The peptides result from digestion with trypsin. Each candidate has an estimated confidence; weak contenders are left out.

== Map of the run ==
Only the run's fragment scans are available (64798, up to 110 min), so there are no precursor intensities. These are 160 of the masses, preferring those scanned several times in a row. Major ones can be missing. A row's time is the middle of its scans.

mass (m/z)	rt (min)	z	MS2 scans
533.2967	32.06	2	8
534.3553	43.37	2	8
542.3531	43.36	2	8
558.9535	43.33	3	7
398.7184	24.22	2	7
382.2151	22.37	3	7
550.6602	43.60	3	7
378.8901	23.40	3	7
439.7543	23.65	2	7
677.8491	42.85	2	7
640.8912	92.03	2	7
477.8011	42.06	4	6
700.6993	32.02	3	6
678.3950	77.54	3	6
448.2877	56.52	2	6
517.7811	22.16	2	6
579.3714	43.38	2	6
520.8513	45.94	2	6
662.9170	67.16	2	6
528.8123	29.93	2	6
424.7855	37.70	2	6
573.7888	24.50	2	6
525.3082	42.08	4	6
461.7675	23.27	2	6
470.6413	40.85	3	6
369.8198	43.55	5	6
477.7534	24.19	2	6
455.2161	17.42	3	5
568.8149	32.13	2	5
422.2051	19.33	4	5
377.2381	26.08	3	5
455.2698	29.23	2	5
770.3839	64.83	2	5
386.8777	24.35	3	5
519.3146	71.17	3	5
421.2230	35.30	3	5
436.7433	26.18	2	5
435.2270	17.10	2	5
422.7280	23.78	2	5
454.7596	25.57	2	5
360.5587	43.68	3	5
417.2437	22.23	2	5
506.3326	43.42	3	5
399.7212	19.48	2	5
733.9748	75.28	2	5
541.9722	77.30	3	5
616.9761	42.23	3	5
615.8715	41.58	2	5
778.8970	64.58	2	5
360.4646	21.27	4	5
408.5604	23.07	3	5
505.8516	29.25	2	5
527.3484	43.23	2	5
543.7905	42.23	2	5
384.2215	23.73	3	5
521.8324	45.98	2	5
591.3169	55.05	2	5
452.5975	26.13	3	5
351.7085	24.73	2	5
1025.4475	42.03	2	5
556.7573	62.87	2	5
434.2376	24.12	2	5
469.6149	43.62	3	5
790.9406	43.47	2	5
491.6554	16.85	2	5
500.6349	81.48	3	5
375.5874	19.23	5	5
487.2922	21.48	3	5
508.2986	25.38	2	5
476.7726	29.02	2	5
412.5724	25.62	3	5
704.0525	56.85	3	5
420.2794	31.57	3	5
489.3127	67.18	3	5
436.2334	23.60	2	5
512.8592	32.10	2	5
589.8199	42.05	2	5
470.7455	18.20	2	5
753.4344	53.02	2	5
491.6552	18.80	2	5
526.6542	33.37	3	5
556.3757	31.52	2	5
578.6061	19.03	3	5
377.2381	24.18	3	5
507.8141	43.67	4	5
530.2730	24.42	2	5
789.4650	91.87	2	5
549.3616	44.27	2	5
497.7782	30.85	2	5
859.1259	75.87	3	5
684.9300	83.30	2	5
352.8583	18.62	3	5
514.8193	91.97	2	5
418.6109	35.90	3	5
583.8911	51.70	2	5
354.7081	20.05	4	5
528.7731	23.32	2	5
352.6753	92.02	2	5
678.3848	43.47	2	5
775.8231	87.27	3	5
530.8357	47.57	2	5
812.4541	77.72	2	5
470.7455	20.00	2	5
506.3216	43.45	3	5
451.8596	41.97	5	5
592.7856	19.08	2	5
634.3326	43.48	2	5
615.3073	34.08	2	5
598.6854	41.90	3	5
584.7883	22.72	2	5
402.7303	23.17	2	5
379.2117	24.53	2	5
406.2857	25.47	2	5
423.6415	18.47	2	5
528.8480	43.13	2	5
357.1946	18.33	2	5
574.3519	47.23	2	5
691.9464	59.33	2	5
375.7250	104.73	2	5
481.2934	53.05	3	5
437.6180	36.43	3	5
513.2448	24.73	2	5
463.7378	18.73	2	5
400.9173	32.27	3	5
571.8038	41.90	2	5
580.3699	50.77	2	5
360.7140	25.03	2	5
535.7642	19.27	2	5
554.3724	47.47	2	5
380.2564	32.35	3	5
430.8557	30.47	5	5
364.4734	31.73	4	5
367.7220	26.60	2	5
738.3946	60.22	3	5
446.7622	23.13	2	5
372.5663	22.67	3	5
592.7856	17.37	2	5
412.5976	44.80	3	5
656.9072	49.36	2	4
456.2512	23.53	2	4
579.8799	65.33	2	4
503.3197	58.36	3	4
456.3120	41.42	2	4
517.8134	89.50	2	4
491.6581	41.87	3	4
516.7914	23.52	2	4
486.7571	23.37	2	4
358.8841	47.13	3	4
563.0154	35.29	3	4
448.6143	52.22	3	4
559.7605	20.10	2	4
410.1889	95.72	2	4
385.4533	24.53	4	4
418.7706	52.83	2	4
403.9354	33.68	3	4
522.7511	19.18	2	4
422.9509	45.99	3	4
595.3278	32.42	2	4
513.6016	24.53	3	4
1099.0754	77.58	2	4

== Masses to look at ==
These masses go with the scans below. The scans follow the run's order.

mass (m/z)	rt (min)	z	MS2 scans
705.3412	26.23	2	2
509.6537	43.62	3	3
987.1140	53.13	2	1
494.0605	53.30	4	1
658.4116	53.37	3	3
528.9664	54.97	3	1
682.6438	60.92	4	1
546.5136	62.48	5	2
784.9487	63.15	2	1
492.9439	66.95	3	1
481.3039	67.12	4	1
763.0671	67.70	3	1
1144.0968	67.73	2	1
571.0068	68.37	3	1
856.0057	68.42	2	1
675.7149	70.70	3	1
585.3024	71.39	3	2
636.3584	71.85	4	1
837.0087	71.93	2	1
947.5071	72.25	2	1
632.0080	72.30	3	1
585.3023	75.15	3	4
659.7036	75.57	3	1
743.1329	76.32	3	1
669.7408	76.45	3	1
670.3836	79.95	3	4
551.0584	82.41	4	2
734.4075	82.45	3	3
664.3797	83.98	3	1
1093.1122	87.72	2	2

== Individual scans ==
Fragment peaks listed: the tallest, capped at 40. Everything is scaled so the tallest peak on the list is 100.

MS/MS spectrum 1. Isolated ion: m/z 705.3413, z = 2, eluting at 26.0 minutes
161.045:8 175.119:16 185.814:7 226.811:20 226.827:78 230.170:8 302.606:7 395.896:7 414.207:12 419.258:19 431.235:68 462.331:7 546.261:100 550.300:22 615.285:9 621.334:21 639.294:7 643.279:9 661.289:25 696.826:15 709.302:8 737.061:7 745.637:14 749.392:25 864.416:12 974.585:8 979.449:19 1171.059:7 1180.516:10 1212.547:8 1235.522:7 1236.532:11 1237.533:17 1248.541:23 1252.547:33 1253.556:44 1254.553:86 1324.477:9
Best hit: (+304.21)-NMAQN(+0.98)DQQR
Posterior probability: 0.99
Fragment annotation: 175.12 (y1) | 414.21 (y3-NH3) | 419.26 (b1) | 431.24 (y3) | 546.26 (y4) | 550.30 (b2) | 621.33 (b3) | 643.28 (y5-H2O) | 661.29 (y5) | 696.83 (parent-NH3²⁺) | 749.39 (b4) | 864.42 (b5) | 979.45 (b6)

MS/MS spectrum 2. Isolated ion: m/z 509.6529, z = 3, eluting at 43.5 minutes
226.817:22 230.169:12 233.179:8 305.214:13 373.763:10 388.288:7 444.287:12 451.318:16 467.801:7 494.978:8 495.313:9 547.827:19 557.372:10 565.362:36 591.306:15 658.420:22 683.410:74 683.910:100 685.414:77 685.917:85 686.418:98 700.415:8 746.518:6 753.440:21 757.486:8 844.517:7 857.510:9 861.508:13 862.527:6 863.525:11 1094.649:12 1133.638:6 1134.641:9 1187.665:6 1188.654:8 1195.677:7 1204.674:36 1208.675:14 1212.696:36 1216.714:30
Best hit: (+304.21)-RLTVSTGGK(+304.21)
Posterior probability: 0.90
Fragment annotation: 305.21 (whole tag) | 451.32 (y1) | 557.37 (b2-NH3) | 565.36 (y3) | 658.42 (b3-NH3) | 753.44 (y5) | 757.49 (b4-NH3) | 844.52 (b5-NH3)

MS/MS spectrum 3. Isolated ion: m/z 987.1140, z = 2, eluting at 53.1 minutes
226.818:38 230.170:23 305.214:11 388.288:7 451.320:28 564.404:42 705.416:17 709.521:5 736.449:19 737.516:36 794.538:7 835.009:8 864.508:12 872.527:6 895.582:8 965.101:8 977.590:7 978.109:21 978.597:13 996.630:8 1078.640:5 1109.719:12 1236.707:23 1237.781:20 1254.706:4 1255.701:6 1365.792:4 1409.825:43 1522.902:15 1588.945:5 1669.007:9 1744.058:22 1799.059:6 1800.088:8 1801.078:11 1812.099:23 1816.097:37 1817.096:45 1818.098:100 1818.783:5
Best hit: (+304.21)-K(+304.21)GTTLQGDLK(+304.21)
Posterior probability: 0.99
Fragment annotation: 305.21 (whole tag) | 451.32 (y1) | 564.40 (y2) | 705.42 (b8²⁺) | 709.52 (a1) | 736.45 (y4) | 737.52 (b1) | 794.54 (b2) | 864.51 (y5) | 895.58 (b3) | 977.59 (y6) | 978.11 (parent-H2O²⁺) | 978.60 (parent-NH3²⁺) | 996.63 (b4) | 1078.64 (y7) | 1109.72 (b5) | 1236.71 (y9) | 1237.78 (b6) | 1409.83 (b8) | 1522.90 (b9)

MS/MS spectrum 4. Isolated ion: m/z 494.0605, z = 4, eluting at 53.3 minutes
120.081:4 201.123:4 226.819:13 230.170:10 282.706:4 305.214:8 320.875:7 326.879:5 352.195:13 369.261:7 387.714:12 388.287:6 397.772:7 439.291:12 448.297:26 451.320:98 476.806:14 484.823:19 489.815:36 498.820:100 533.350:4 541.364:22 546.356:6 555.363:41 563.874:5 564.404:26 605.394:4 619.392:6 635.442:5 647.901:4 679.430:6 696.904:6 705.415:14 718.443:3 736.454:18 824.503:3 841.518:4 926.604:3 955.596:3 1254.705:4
Same neutral mass as scan 3, at another charge and at about the same time. Shared peaks include scan 3's b8²⁺, y1, y2 and y4.
Best hit: (+304.21)-K(+304.21)GTTLQGDLK(+304.21)
Posterior probability: 0.99
Fragment annotation: 282.71 (y2²⁺) | 305.21 (whole tag) | 369.26 (b1²⁺) | 397.77 (b2²⁺) | 439.29 (b3-H2O²⁺) | 448.30 (b3²⁺) | 451.32 (y1) | 489.82 (b4-H2O²⁺) | 498.82 (b4²⁺) | 546.36 (b5-H2O²⁺) | 555.36 (b5²⁺) | 564.40 (y2) | 619.39 (b6²⁺) | 647.90 (b7²⁺) | 679.43 (y3) | 696.90 (b8-NH3²⁺) | 705.42 (b8²⁺) | 718.44 (y4-H2O) | 736.45 (y4)

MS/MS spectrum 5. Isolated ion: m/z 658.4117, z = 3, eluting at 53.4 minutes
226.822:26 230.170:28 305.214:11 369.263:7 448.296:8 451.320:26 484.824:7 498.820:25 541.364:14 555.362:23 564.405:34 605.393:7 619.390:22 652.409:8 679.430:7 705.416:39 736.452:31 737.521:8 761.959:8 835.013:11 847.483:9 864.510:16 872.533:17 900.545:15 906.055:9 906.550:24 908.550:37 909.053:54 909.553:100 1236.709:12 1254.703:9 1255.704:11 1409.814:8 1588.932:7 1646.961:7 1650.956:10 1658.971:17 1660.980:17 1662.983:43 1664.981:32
The same neutral mass as scan 3, in a different charge state and at about the same time. The peaks in common include scan 3's b1, b8, b8²⁺, y1, y2, y4, y5 and y9.
Best hit: (+304.21)-K(+304.21)GTTLQGDLK(+304.21)
Posterior probability: 0.99
Fragment annotation: 305.21 (whole tag) | 369.26 (b1²⁺) | 448.30 (b3²⁺) | 451.32 (y1) | 498.82 (b4²⁺) | 555.36 (b5²⁺) | 564.41 (y2) | 619.39 (b6²⁺) | 652.41 (parent-H2O³⁺) | 679.43 (y3) | 705.42 (b8²⁺) | 736.45 (y4) | 737.52 (b1) | 761.96 (b9²⁺) | 847.48 (y5-NH3) | 864.51 (y5) | 1236.71 (y9) | 1409.81 (b8)

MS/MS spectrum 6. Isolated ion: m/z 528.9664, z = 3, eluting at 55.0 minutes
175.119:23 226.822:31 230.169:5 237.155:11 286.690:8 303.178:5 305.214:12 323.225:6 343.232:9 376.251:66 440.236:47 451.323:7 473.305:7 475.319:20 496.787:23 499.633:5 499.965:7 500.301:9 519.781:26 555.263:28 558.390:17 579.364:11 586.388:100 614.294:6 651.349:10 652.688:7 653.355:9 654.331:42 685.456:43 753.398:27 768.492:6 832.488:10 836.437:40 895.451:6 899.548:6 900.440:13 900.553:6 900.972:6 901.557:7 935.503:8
Best hit: (+304.21)-APLVM(+15.99)VVDHQR
Posterior probability: 0.99
Fragment annotation: 175.12 (y1) | 303.18 (y2) | 305.21 (whole tag) | 376.25 (b1) | 440.24 (y3) | 473.31 (b2) | 555.26 (y4) | 558.39 (a3) | 586.39 (b3) | 654.33 (y5) | 685.46 (b4) | 753.40 (y6) | 768.49 (b5-CH4SO) | 832.49 (b5) | 836.44 (y7-CH4SO) | 900.44 (y7) | 935.50 (y8-CH4SO)

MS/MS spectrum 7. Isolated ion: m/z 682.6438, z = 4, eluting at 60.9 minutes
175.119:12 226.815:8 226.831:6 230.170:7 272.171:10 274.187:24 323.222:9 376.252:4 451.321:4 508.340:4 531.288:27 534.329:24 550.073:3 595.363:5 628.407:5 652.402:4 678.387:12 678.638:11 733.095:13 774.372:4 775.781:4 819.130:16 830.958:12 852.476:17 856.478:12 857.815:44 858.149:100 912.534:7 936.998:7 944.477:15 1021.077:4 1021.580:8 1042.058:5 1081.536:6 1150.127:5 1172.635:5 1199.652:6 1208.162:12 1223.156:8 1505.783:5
Best hit: (+304.21)-ALRPLPDK(+304.21)FHGLQDQEVR
Posterior probability: 0.99
Fragment annotation: 175.12 (y1) | 274.19 (y2) | 323.22 (b3²⁺) | 376.25 (b1) | 531.29 (y4) | 534.33 (b7²⁺) | 595.36 (b10³⁺) | 628.41 (b3-NH3) | 678.39 (parent-NH3⁴⁺) | 678.64 (parent-NH3⁴⁺ 13C) | 733.10 (b14³⁺) | 774.37 (y6) | 775.78 (b15³⁺) | 830.96 (y11²⁺) | 912.53 (b11-NH3²⁺) | 937.00 (y13²⁺) | 944.48 (y8) | 1042.06 (y15²⁺) | 1081.54 (y9)

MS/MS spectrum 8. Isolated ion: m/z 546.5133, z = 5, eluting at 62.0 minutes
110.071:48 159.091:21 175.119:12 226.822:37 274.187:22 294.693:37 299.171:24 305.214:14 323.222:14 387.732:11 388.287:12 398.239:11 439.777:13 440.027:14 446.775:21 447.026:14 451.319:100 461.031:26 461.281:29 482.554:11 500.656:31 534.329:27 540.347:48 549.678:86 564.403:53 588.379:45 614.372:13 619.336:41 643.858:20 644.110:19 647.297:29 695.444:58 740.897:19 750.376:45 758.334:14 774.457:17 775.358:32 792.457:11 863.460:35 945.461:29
Compared with scan 7, this peptide measures about 0.98 Da heavier. The peaks in common include scan 7's b3²⁺, b7²⁺, y1 and y2. Moved by the same mass: that scan's y6 to 775.36, y8 to 945.46.
Best hit: (+304.21)-ALRPLPDK(+304.21)FHGLQDQ(+0.98)EVR
Posterior probability: 0.95
Fragment annotation: 110.07 (immonium H) | 175.12 (y1) | 274.19 (y2) | 299.17 (internal GLQ) | 305.21 (whole tag) | 323.22 (b3²⁺) | 500.66 (b8³⁺) | 534.33 (b7²⁺) | 549.68 (b9³⁺) | 614.37 (b11³⁺) | 647.30 (y5) | 758.33 (y6-NH3) | 774.46 (internal K(+304.21)FHG) | 775.36 (y6) | 792.46 (internal PDK(+304.21)F) | 945.46 (y8)

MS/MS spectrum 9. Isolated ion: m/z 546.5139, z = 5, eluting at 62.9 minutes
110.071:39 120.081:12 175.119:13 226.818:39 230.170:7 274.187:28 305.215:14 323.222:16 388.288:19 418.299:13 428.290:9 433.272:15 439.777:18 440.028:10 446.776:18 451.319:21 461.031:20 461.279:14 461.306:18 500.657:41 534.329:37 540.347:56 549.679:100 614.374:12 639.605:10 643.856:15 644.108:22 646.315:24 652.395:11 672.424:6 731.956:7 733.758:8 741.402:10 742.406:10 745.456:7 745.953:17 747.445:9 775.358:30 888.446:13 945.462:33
The same precursor as scan 8. A modification may sit on another residue here, which would move the fragments between the two sites. Recurring here: that scan's b7²⁺, b8³⁺, b9³⁺, b11³⁺, y1, y2, y6 and y8.
Best hit: (+304.21)-ALRPLPDK(+304.21)FHGLQ(+0.98)DQEVR
Posterior probability: 0.95
Fragment annotation: 110.07 (immonium H) | 120.08 (immonium F) | 175.12 (y1) | 274.19 (y2) | 305.22 (whole tag) | 323.22 (b3²⁺) | 428.29 (b5²⁺) | 500.66 (b8³⁺) | 534.33 (b7²⁺) | 549.68 (b9³⁺) | 614.37 (b11³⁺) | 646.32 (y5) | 775.36 (y6) | 888.45 (y7) | 945.46 (y8)

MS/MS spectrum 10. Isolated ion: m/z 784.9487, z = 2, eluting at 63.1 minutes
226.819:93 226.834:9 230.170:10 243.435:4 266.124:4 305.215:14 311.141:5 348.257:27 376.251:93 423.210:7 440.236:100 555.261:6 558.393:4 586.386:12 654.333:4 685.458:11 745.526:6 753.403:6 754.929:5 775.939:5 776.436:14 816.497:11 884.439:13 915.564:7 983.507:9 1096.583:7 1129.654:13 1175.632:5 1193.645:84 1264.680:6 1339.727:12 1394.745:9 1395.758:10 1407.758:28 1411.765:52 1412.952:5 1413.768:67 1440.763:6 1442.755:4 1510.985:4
Relative to scan 6, this peptide measures about 15.99 Da lighter. The peaks in common include that scan's b1, b3, b4, y3, y4, y5 and y6. Shifted by that mass: scan 6's b5 to 816.50, y7 to 884.44.
Best hit: (+304.21)-APLVMVVDHQR
Posterior probability: 0.99
Fragment annotation: 266.12 (internal HQ) | 305.22 (whole tag) | 348.26 (a1) | 376.25 (b1) | 423.21 (y3-NH3) | 440.24 (y3) | 555.26 (y4) | 558.39 (a3) | 586.39 (b3) | 654.33 (y5) | 685.46 (b4) | 753.40 (y6) | 775.94 (parent-H2O²⁺) | 776.44 (parent-NH3²⁺) | 816.50 (b5) | 884.44 (y7) | 915.56 (b6) | 983.51 (y8) | 1096.58 (y9) | 1129.65 (b8) | 1175.63 (y10-H2O) | 1193.65 (y10)

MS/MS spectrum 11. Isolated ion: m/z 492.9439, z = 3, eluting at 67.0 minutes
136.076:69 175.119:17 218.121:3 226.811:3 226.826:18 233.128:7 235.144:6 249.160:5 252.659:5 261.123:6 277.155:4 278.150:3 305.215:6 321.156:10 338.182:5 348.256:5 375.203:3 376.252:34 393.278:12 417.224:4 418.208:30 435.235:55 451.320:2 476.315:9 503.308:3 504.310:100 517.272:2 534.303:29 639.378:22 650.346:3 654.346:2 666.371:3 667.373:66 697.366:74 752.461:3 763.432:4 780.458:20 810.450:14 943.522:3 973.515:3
Best hit: (+304.21)-AQYLYVPYR
Posterior probability: 0.99
Fragment annotation: 136.08 (immonium Y) | 175.12 (y1) | 218.12 (y3²⁺) | 233.13 (internal PY-CO) | 249.16 (internal YL-CO) | 261.12 (internal PY) | 277.16 (internal YL) | 305.22 (whole tag) | 321.16 (y2-NH3) | 338.18 (y2) | 348.26 (a1) | 376.25 (b1) | 417.22 (y3-H2O) | 418.21 (y3-NH3) | 435.24 (y3) | 476.32 (a2) | 504.31 (b2) | 517.27 (y4-NH3) | 534.30 (y4) | 639.38 (a3) | 650.35 (b3-NH3) | 667.37 (b3) | 697.37 (y5) | 752.46 (a4) | 763.43 (b4-NH3) | 780.46 (b4) | 810.45 (y6) | 943.52 (b5) | 973.52 (y7)

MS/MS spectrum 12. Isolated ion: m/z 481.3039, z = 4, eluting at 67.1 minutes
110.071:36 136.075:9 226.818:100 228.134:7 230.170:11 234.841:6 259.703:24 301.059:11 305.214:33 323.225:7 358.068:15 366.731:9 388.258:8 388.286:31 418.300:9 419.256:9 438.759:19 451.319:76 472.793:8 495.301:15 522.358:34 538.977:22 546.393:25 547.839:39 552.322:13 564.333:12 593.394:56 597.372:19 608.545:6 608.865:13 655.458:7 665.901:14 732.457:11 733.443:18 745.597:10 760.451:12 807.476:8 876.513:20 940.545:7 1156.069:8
Best hit: K(+304.21)LADSGLNIIAAK(+304.21)
Posterior probability: 0.80
Alternative assignments: (+304.21)-KLADSGLNIIAAK(+304.21) (0.20)
Too few site-determining ions to place the modification firmly.
Fragment annotation for the leading candidate: 305.21 (whole tag) | 366.73 (b4²⁺) | 438.76 (b6²⁺) | 451.32 (y1) | 495.30 (b7²⁺) | 522.36 (y2) | 546.39 (b2) | 552.32 (b8²⁺) | 593.39 (y3) | 608.87 (b9²⁺) | 732.46 (b4) | 876.51 (b6)

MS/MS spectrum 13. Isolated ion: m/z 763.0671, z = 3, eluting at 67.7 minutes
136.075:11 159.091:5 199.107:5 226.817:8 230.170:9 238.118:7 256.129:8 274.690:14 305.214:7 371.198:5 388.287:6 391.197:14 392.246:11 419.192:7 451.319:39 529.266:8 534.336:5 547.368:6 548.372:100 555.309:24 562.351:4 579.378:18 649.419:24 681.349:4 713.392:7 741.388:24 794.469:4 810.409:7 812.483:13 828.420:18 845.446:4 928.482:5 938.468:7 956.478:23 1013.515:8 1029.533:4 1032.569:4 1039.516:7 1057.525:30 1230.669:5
Best hit: (+304.21)-SYWSQTPTGYYTPK(+304.21)
Posterior probability: 0.99
Fragment annotation: 136.08 (immonium Y) | 159.09 (immonium W) | 199.11 (internal TP) | 238.12 (internal PTG-H2O) | 256.13 (internal PTG) | 274.69 (y2²⁺) | 305.21 (whole tag) | 392.25 (b1) | 419.19 (internal PTGY) | 451.32 (y1) | 548.37 (y2) | 555.31 (b2) | 649.42 (y3) | 713.39 (a3) | 741.39 (b3) | 794.47 (y4-H2O) | 810.41 (b4-H2O) | 812.48 (y4) | 828.42 (b4) | 928.48 (a5) | 938.47 (b5-H2O) | 956.48 (b5) | 1029.53 (a6) | 1032.57 (y6) | 1039.52 (b6-H2O) | 1057.53 (b6) | 1230.67 (y8)

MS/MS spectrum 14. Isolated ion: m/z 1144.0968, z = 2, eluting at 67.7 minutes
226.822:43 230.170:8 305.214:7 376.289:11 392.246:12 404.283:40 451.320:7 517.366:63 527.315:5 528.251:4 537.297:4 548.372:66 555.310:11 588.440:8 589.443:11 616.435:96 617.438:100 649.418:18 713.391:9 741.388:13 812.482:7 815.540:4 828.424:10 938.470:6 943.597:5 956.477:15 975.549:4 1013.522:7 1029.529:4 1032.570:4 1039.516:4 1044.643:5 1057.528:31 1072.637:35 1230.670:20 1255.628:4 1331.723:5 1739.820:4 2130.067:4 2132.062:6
The same neutral mass as scan 13, in a different charge state and at about the same time. The peaks in common include scan 13's b5, b6, y1, y2, y3, y4, y6 and y8.
Best hit: (+304.21)-SYWSQTPTGYYTPK(+304.21)
Posterior probability: 0.99
Fragment annotation: 305.21 (whole tag) | 392.25 (b1) | 451.32 (y1) | 527.32 (a2) | 537.30 (b2-H2O) | 548.37 (y2) | 555.31 (b2) | 649.42 (y3) | 713.39 (a3) | 741.39 (b3) | 812.48 (y4) | 828.42 (b4) | 938.47 (b5-H2O) | 956.48 (b5) | 975.55 (y5) | 1029.53 (a6) | 1032.57 (y6) | 1039.52 (b6-H2O) | 1057.53 (b6) | 1230.67 (y8) | 1255.63 (b8) | 1331.72 (y9) | 1739.82 (b12)

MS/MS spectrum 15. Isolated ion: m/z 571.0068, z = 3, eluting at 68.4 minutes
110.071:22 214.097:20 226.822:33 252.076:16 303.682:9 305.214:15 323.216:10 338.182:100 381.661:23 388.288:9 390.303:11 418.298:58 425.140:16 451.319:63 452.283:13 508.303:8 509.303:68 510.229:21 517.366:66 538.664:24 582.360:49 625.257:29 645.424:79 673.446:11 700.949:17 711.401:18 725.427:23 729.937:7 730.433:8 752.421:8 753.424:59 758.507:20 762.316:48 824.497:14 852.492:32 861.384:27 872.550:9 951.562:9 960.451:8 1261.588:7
Best hit: (+304.21)-LVQLNQEMK(+304.21)
Posterior probability: 0.99
Fragment annotation: 305.21 (whole tag) | 390.30 (a1) | 418.30 (b1) | 451.32 (y1) | 517.37 (b2) | 582.36 (y2) | 645.42 (b3) | 711.40 (y3) | 758.51 (b4) | 872.55 (b5)
Looks chimeric with: (+304.21)-FGPFVVHDGDYR (3+, m/z 571.63): 338.18 (y2) | 509.30 (b2) | 510.23 (y4) | 625.26 (y5) | 753.42 (b4) | 762.32 (y6) | 852.49 (b5) | 861.38 (y7) | 951.56 (b6) | 960.45 (y8) | 1261.59 (y11)

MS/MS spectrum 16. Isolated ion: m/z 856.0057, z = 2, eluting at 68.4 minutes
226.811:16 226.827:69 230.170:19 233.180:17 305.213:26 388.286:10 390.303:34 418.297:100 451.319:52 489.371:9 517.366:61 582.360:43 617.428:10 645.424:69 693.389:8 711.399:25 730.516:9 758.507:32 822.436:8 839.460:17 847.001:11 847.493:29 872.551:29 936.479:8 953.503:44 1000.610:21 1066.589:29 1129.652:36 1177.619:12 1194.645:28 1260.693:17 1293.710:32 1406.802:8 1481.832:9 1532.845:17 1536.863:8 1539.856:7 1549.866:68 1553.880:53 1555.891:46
The same neutral mass as scan 15, at another charge and at about the same time. The peaks in common include that scan's b1, b2, b3, b4, b5, y1, y2 and y3.
Best hit: (+304.21)-LVQLNQEMK(+304.21)
Posterior probability: 0.99
Fragment annotation: 305.21 (whole tag) | 390.30 (a1) | 418.30 (b1) | 451.32 (y1) | 489.37 (a2) | 517.37 (b2) | 582.36 (y2) | 617.43 (a3) | 645.42 (b3) | 693.39 (y3-H2O) | 711.40 (y3) | 730.52 (a4) | 758.51 (b4) | 822.44 (y4-NH3) | 839.46 (y4) | 847.00 (parent-H2O²⁺) | 847.49 (parent-NH3²⁺) | 872.55 (b5) | 936.48 (y5-NH3) | 953.50 (y5) | 1000.61 (b6) | 1066.59 (y6) | 1129.65 (b7) | 1177.62 (y7-NH3) | 1194.65 (y7) | 1260.69 (b8) | 1293.71 (y8)

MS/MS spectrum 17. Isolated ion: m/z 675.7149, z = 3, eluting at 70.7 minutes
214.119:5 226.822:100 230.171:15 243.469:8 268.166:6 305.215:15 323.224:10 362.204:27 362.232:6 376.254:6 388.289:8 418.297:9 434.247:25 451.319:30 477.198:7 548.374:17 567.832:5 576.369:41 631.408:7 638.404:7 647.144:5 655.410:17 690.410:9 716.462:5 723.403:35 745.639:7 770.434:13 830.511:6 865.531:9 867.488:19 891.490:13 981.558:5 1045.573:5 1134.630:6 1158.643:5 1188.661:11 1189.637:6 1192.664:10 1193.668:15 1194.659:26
Best hit: (+304.21)-TGLM(+15.99)PAPGLPN(+0.98)GFK(+304.21)
Posterior probability: 0.99
Fragment annotation: 268.17 (internal PGL) | 305.22 (whole tag) | 434.25 (y5²⁺) | 451.32 (y1) | 548.37 (a3) | 567.83 (y8²⁺) | 576.37 (b3) | 655.41 (y3) | 723.40 (b4) | 770.43 (y4) | 867.49 (y5) | 891.49 (b6) | 1045.57 (b8) | 1158.64 (b9) | 1188.66 (y9-NH3)

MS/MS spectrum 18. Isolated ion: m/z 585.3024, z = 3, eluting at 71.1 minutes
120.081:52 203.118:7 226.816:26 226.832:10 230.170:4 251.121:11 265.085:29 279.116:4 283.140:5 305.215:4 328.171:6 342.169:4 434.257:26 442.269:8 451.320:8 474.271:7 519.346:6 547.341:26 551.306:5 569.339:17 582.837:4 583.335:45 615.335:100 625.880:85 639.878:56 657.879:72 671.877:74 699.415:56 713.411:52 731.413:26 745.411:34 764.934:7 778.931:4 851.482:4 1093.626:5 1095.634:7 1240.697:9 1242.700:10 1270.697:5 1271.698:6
Best hit: (+304.21)-EIPM(+15.99)RPGQLFMD
Posterior probability: 0.85
Alternative assignments: (+304.21)-EIPMRP(+15.99)GQLFMD (0.10)
Too few site-determining ions to place the modification firmly.
Fragment annotation for the leading candidate: 120.08 (immonium F) | 265.09 (y2) | 283.14 (internal PGQ) | 305.22 (whole tag) | 434.26 (b1) | 474.27 (b5²⁺) | 519.35 (a2) | 547.34 (b2) | 551.31 (b7²⁺) | 615.34 (b8²⁺) | 671.88 (b9²⁺) | 745.41 (b10²⁺)

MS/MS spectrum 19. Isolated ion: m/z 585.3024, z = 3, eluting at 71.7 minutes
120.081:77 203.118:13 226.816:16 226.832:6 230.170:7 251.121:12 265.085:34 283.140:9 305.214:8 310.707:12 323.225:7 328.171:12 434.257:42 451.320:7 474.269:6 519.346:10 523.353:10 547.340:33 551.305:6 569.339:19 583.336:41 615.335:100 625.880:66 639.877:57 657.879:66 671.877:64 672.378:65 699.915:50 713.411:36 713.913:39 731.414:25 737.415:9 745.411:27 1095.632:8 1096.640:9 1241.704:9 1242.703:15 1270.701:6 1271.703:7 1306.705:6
Same precursor as scan 18. Shared peaks include scan 18's b1, b2, b5²⁺, b7²⁺, b8²⁺, b9²⁺, b10²⁺ and y2.
Best hit: (+304.21)-EIPM(+15.99)RPGQLFMD
Posterior probability: 0.80
Alternative assignments: (+304.21)-EIPMRP(+15.99)GQLFMD (0.15)
Too few site-determining ions to place the modification firmly.
Fragment annotation for the leading candidate: 120.08 (immonium F) | 265.09 (y2) | 283.14 (internal PGQ) | 305.21 (whole tag) | 434.26 (b1) | 474.27 (b5²⁺) | 519.35 (a2) | 547.34 (b2) | 551.31 (b7²⁺) | 615.34 (b8²⁺) | 671.88 (b9²⁺) | 672.38 (b9²⁺ 13C) | 745.41 (b10²⁺)

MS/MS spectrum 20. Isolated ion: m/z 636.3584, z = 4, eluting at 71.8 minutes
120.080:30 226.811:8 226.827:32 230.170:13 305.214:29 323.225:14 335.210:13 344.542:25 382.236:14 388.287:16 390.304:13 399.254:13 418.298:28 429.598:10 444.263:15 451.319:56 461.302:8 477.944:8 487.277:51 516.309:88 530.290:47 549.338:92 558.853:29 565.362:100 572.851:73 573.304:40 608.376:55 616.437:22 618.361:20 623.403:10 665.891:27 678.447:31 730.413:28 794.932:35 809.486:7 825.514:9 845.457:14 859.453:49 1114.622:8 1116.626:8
Best hit: unassigned

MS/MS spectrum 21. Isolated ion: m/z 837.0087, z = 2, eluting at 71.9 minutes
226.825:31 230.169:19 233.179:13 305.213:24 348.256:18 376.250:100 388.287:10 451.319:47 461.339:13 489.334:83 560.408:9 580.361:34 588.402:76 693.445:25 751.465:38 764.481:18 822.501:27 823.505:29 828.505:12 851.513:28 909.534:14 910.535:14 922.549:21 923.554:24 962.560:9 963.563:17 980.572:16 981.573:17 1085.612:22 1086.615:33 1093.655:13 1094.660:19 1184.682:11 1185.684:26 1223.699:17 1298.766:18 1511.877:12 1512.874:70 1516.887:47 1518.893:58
Best hit: (+304.21)-AIVYASALEK(+304.21)
Posterior probability: 0.99
Fragment annotation: 305.21 (whole tag) | 348.26 (a1) | 376.25 (b1) | 451.32 (y1) | 461.34 (a2) | 489.33 (b2) | 560.41 (a3) | 580.36 (y2) | 588.40 (b3) | 693.45 (y3) | 751.47 (b4) | 764.48 (y4) | 822.50 (b5) | 851.51 (y5) | 909.53 (b6) | 910.54 (b6 13C) | 922.55 (y6) | 923.55 (y6 13C) | 962.56 (b7-H2O) | 980.57 (b7) | 981.57 (b7 13C) | 1085.61 (y7) | 1093.66 (b8) | 1184.68 (y8)

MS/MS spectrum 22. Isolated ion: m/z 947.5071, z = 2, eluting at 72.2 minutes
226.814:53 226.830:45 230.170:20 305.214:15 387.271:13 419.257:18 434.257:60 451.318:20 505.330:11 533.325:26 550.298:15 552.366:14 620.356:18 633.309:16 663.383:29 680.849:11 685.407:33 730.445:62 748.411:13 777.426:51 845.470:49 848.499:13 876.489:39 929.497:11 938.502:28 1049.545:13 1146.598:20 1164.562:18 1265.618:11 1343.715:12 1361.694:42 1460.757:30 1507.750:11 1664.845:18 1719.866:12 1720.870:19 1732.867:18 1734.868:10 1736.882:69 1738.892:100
Best hit: (+304.21)-EVSQSVDDTIELVR
Posterior probability: 0.99
Fragment annotation: 305.21 (whole tag) | 387.27 (y3) | 434.26 (b1) | 505.33 (a2) | 533.33 (b2) | 620.36 (b3) | 730.45 (y6) | 748.41 (b4) | 845.47 (y7) | 938.50 (parent-H2O²⁺) | 1049.55 (b7) | 1146.60 (y10) | 1164.56 (b8) | 1265.62 (b9) | 1361.69 (y12) | 1460.76 (y13) | 1507.75 (b11)

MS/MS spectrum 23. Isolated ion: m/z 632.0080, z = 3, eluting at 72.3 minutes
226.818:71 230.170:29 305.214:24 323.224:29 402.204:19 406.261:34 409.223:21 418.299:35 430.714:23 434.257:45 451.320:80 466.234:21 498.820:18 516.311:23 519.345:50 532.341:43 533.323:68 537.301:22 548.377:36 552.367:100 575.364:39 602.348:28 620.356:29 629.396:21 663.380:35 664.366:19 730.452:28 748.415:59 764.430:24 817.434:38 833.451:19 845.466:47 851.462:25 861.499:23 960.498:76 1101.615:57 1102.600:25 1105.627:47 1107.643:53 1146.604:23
Same neutral mass as scan 22, in a different charge state and at about the same time. The peaks in common include that scan's b1, b2, b3, b4, y6, y7 and y10.
Best hit: (+304.21)-EVSQSVDDTIELVR
Posterior probability: 0.99
Fragment annotation: 305.21 (whole tag) | 406.26 (a1) | 434.26 (b1) | 516.31 (y4) | 533.32 (b2) | 602.35 (b3-H2O) | 620.36 (b3) | 629.40 (y5) | 730.45 (y6) | 748.42 (b4) | 817.43 (b5-H2O) | 845.47 (y7) | 960.50 (y8) | 1146.60 (y10)

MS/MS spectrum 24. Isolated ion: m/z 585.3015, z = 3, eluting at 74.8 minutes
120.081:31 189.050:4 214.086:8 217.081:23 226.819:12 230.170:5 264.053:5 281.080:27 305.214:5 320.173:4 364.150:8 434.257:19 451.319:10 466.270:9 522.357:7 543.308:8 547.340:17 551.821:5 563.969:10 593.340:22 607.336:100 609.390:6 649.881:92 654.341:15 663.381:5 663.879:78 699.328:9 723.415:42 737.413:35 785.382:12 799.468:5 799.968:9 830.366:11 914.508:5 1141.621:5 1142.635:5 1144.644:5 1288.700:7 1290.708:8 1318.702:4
Best hit: (+304.21)-EIPMRPGQLFM(+15.99)D
Posterior probability: 0.99
Fragment annotation: 120.08 (immonium F) | 217.08 (y2-CH4SO) | 281.08 (y2) | 305.21 (whole tag) | 364.15 (y3-CH4SO) | 434.26 (b1) | 466.27 (b5²⁺) | 543.31 (b7²⁺) | 547.34 (b2) | 563.97 (parent-CH4SO³⁺) | 607.34 (b8²⁺) | 663.88 (b9²⁺) | 737.41 (b10²⁺) | 914.51 (b5-NH3)

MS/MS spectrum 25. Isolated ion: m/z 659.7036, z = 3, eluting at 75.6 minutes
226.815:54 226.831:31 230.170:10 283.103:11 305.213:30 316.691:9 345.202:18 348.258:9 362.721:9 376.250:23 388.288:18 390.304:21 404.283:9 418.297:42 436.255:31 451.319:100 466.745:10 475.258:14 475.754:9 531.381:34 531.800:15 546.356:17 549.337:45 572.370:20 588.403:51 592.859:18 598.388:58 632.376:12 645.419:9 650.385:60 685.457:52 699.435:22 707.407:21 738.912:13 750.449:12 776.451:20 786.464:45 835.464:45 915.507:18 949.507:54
Best hit: (+304.21)-MLTGQNLESTFK(+304.21)
Posterior probability: 0.99
Fragment annotation: 305.21 (whole tag) | 436.26 (b1) | 451.32 (y1) | 549.34 (b2) | 598.39 (y2) | 632.38 (b3-H2O) | 650.39 (b3) | 699.44 (y3) | 707.41 (b4) | 786.46 (y4) | 835.46 (b5) | 915.51 (y5) | 949.51 (b6)

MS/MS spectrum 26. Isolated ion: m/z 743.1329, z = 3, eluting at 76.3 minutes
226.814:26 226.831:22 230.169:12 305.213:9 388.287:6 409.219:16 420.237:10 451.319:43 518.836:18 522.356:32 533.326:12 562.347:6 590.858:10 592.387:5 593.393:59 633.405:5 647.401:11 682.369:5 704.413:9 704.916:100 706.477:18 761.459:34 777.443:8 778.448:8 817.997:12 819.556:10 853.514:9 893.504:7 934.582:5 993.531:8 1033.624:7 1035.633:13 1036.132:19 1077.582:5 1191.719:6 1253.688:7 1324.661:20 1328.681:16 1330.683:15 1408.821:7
Best hit: (+304.21)-K(+304.21)LADSGLN(+0.98)IIAAK(+304.21)
Posterior probability: 0.99
Fragment annotation: 305.21 (whole tag) | 451.32 (y1) | 518.84 (b4²⁺) | 522.36 (y2) | 562.35 (b5²⁺) | 590.86 (b6²⁺) | 593.39 (y3) | 647.40 (b7²⁺) | 704.92 (b8²⁺) | 706.48 (y4) | 761.46 (b9²⁺) | 818.00 (b10²⁺) | 819.56 (y5) | 853.51 (b11²⁺) | 934.58 (y6) | 1191.72 (y9) | 1408.82 (b8)

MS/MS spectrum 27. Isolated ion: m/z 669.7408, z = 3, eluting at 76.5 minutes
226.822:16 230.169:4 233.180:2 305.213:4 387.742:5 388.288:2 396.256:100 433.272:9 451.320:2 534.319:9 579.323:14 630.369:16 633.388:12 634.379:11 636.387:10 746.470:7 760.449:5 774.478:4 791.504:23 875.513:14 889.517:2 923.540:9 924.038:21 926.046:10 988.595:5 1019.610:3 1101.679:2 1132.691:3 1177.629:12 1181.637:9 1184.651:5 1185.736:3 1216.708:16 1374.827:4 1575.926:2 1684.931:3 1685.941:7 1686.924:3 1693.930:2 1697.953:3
Best hit: (+304.21)-QTVLEIIDPSK(+304.21)R
Posterior probability: 0.99
Fragment annotation: 305.21 (whole tag) | 387.74 (y4-NH3²⁺) | 396.26 (y4²⁺) | 433.27 (b1) | 534.32 (b2) | 633.39 (b3) | 746.47 (b4) | 774.48 (y4-NH3) | 791.50 (y4) | 875.51 (b5) | 988.60 (b6) | 1019.61 (y6) | 1101.68 (b7) | 1132.69 (y7) | 1216.71 (b8) | 1374.83 (y9)

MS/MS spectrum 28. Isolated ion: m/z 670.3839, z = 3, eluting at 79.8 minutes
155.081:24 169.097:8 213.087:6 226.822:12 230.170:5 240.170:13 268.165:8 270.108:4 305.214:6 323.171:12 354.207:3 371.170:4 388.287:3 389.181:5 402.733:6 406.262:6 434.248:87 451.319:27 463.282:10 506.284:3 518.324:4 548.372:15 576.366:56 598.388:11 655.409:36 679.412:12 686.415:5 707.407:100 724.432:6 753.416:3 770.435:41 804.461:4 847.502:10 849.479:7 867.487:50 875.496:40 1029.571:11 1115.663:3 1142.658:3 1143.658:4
Relative to scan 17, this peptide measures about 15.99 Da lighter. Shared peaks include that scan's b3, y1, y3, y4, y5 and y5²⁺. Shifted by that mass: scan 17's b4 to 707.41, b6 to 875.50, b8 to 1029.57, b9 to 1142.66.
Best hit: (+304.21)-TGLMPAPGLPN(+0.98)GFK(+304.21)
Posterior probability: 0.99
Fragment annotation: 155.08 (internal PG) | 169.10 (internal PA) | 213.09 (internal PN(+0.98)) | 268.17 (internal PGL) | 270.11 (internal PN(+0.98)G) | 305.21 (whole tag) | 323.17 (internal PAPG) | 406.26 (b1) | 434.25 (y5²⁺) | 451.32 (y1) | 463.28 (b2) | 548.37 (a3) | 576.37 (b3) | 598.39 (y2) | 655.41 (y3) | 679.41 (a4) | 707.41 (b4) | 753.42 (y4-NH3) | 770.44 (y4) | 804.46 (b5) | 847.50 (a6) | 867.49 (y5) | 875.50 (b6) | 1029.57 (b8) | 1142.66 (b9) | 1143.66 (b9 13C)

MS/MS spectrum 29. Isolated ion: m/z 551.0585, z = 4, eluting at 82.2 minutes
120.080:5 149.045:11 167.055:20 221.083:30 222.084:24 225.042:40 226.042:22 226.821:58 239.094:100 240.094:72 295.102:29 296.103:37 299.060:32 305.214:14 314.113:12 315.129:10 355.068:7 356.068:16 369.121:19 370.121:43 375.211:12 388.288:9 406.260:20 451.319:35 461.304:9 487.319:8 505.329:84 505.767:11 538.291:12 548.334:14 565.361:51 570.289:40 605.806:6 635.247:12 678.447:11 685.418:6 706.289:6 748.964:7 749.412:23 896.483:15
Best hit: (+304.21)-TVPM(+15.99)FNEALAELNK(+304.21)
Posterior probability: 0.99
Fragment annotation: 120.08 (immonium F) | 305.21 (whole tag) | 315.13 (internal NEA) | 406.26 (b1) | 451.32 (y1) | 487.32 (b2-H2O) | 505.33 (b2) | 548.33 (y2-NH3) | 565.36 (y2) | 635.25 (internal PM(+15.99)FNE) | 678.45 (y3) | 685.42 (b4-CH4SO) | 706.29 (internal PM(+15.99)FNEA) | 749.41 (b4) | 896.48 (b5)

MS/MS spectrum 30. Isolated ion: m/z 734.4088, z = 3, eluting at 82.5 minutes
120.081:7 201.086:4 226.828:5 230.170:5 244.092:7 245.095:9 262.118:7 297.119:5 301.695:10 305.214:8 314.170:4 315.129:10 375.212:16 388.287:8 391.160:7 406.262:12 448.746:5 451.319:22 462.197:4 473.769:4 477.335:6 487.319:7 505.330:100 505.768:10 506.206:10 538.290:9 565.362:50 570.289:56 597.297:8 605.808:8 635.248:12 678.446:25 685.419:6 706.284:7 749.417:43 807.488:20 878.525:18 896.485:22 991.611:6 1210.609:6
The same neutral mass as scan 29, in a different charge state and at about the same time. Recurring here: that scan's b1, b2, b4, b5, y1, y2 and y3.
Best hit: (+304.21)-TVPM(+15.99)FNEALAELNK(+304.21)
Posterior probability: 0.99
Fragment annotation: 120.08 (immonium F) | 201.09 (internal EA) | 244.09 (internal NE) | 245.10 (internal PM(+15.99)) | 262.12 (internal FN) | 297.12 (internal NEA-H2O) | 305.21 (whole tag) | 314.17 (internal EAL) | 315.13 (internal NEA) | 391.16 (internal FNE) | 406.26 (b1) | 451.32 (y1) | 462.20 (internal FNEA) | 477.34 (a2) | 487.32 (b2-H2O) | 505.33 (b2) | 506.21 (internal PM(+15.99)FN) | 565.36 (y2) | 635.25 (internal PM(+15.99)FNE) | 678.45 (y3) | 685.42 (b4-CH4SO) | 706.28 (internal PM(+15.99)FNEA) | 749.42 (b4) | 807.49 (y4) | 878.53 (y5) | 896.49 (b5) | 991.61 (y6) | 1210.61 (b8)

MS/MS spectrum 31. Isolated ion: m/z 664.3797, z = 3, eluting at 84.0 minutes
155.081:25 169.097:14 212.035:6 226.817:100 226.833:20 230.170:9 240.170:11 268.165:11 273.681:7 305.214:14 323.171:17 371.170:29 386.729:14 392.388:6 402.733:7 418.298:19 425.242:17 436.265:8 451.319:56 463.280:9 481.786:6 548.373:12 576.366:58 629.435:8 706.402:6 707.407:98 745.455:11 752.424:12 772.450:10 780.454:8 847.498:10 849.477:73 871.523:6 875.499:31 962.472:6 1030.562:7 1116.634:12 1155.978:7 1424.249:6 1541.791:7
Compared with scan 28, this peptide measures about 18.01 Da lighter. The peaks in common include scan 28's b2, b3, b4, b6 and y1. Shifted by that mass, divided by the ion's charge: scan 28's y4 to 752.42, y5 to 849.48, y5²⁺ to 425.24.
Best hit: (+304.21)-TGLMPAPGLPN(-17.03)GFK(+304.21)
Posterior probability: 0.70
Fragment annotation: 155.08 (internal PG) | 169.10 (internal PA) | 268.17 (internal PGL) | 305.21 (whole tag) | 323.17 (internal PAPG) | 425.24 (y5²⁺) | 451.32 (y1) | 463.28 (b2) | 481.79 (y6²⁺) | 548.37 (a3) | 576.37 (b3) | 707.41 (b4) | 752.42 (y4) | 847.50 (a6) | 849.48 (y5) | 875.50 (b6) | 1116.63 (y8)

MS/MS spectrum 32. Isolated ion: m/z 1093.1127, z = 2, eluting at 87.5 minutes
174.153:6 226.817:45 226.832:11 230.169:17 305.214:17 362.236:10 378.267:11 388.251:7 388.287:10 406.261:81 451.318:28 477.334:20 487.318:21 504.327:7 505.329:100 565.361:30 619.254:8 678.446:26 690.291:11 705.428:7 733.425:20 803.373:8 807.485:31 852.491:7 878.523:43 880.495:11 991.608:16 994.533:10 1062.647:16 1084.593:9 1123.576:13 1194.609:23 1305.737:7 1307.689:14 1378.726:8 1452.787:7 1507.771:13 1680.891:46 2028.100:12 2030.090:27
Relative to scan 30, this peptide measures about 15.99 Da lighter. The peaks in common include that scan's b1, b2, y1, y2, y3, y4, y5 and y6. Shifted by that mass: that scan's b4 to 733.43, b5 to 880.50, b8 to 1194.61.
Best hit: (+304.21)-TVPMFNEALAELNK(+304.21)
Posterior probability: 0.99
Fragment annotation: 305.21 (whole tag) | 378.27 (a1) | 406.26 (b1) | 451.32 (y1) | 477.33 (a2) | 487.32 (b2-H2O) | 505.33 (b2) | 565.36 (y2) | 619.25 (internal PMFNE) | 678.45 (y3) | 690.29 (internal PMFNEA) | 705.43 (a4) | 733.43 (b4) | 807.49 (y4) | 852.49 (a5) | 878.52 (y5) | 880.50 (b5) | 991.61 (y6) | 994.53 (b6) | 1062.65 (y7) | 1084.59 (parent-NH3²⁺) | 1123.58 (b7) | 1194.61 (b8) | 1305.74 (y9) | 1307.69 (b9) | 1378.73 (b10) | 1452.79 (y10) | 1507.77 (b11) | 1680.89 (y12)

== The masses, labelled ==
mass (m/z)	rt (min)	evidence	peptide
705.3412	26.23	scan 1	(+304.21)-NMAQN(+0.98)DQQR
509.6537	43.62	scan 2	(+304.21)-RLTVSTGGK(+304.21)
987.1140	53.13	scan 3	(+304.21)-K(+304.21)GTTLQGDLK(+304.21)
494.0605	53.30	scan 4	(+304.21)-K(+304.21)GTTLQGDLK(+304.21)
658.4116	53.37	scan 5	(+304.21)-K(+304.21)GTTLQGDLK(+304.21)
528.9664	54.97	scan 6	(+304.21)-APLVM(+15.99)VVDHQR
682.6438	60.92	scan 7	(+304.21)-ALRPLPDK(+304.21)FHGLQDQEVR
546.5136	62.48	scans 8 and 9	(+304.21)-ALRPLPDK(+304.21)FHGLQ(+0.98)DQEVR
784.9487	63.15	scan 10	(+304.21)-APLVMVVDHQR
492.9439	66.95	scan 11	(+304.21)-AQYLYVPYR
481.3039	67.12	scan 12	K(+304.21)LADSGLNIIAAK(+304.21) (site uncertain)
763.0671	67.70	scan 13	(+304.21)-SYWSQTPTGYYTPK(+304.21)
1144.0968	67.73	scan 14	(+304.21)-SYWSQTPTGYYTPK(+304.21)
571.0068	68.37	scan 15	(+304.21)-LVQLNQEMK(+304.21)
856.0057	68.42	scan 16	(+304.21)-LVQLNQEMK(+304.21)
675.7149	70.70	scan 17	(+304.21)-TGLM(+15.99)PAPGLPN(+0.98)GFK(+304.21)
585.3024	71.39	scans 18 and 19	(+304.21)-EIPM(+15.99)RPGQLFMD (site uncertain)
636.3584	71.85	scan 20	unknown
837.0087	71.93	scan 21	(+304.21)-AIVYASALEK(+304.21)
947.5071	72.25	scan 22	(+304.21)-EVSQSVDDTIELVR
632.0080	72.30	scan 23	(+304.21)-EVSQSVDDTIELVR
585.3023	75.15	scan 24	(+304.21)-EIPMRPGQLFM(+15.99)D
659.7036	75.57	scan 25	(+304.21)-MLTGQNLESTFK(+304.21)
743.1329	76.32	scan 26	(+304.21)-K(+304.21)LADSGLN(+0.98)IIAAK(+304.21)
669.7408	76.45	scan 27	(+304.21)-QTVLEIIDPSK(+304.21)R
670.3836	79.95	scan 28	(+304.21)-TGLMPAPGLPN(+0.98)GFK(+304.21)
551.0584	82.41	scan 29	(+304.21)-TVPM(+15.99)FNEALAELNK(+304.21)
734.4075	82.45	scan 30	(+304.21)-TVPM(+15.99)FNEALAELNK(+304.21)
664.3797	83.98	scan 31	(+304.21)-TGLMPAPGLPN(-17.03)GFK(+304.21) (uncertain)
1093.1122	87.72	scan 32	(+304.21)-TVPMFNEALAELNK(+304.21)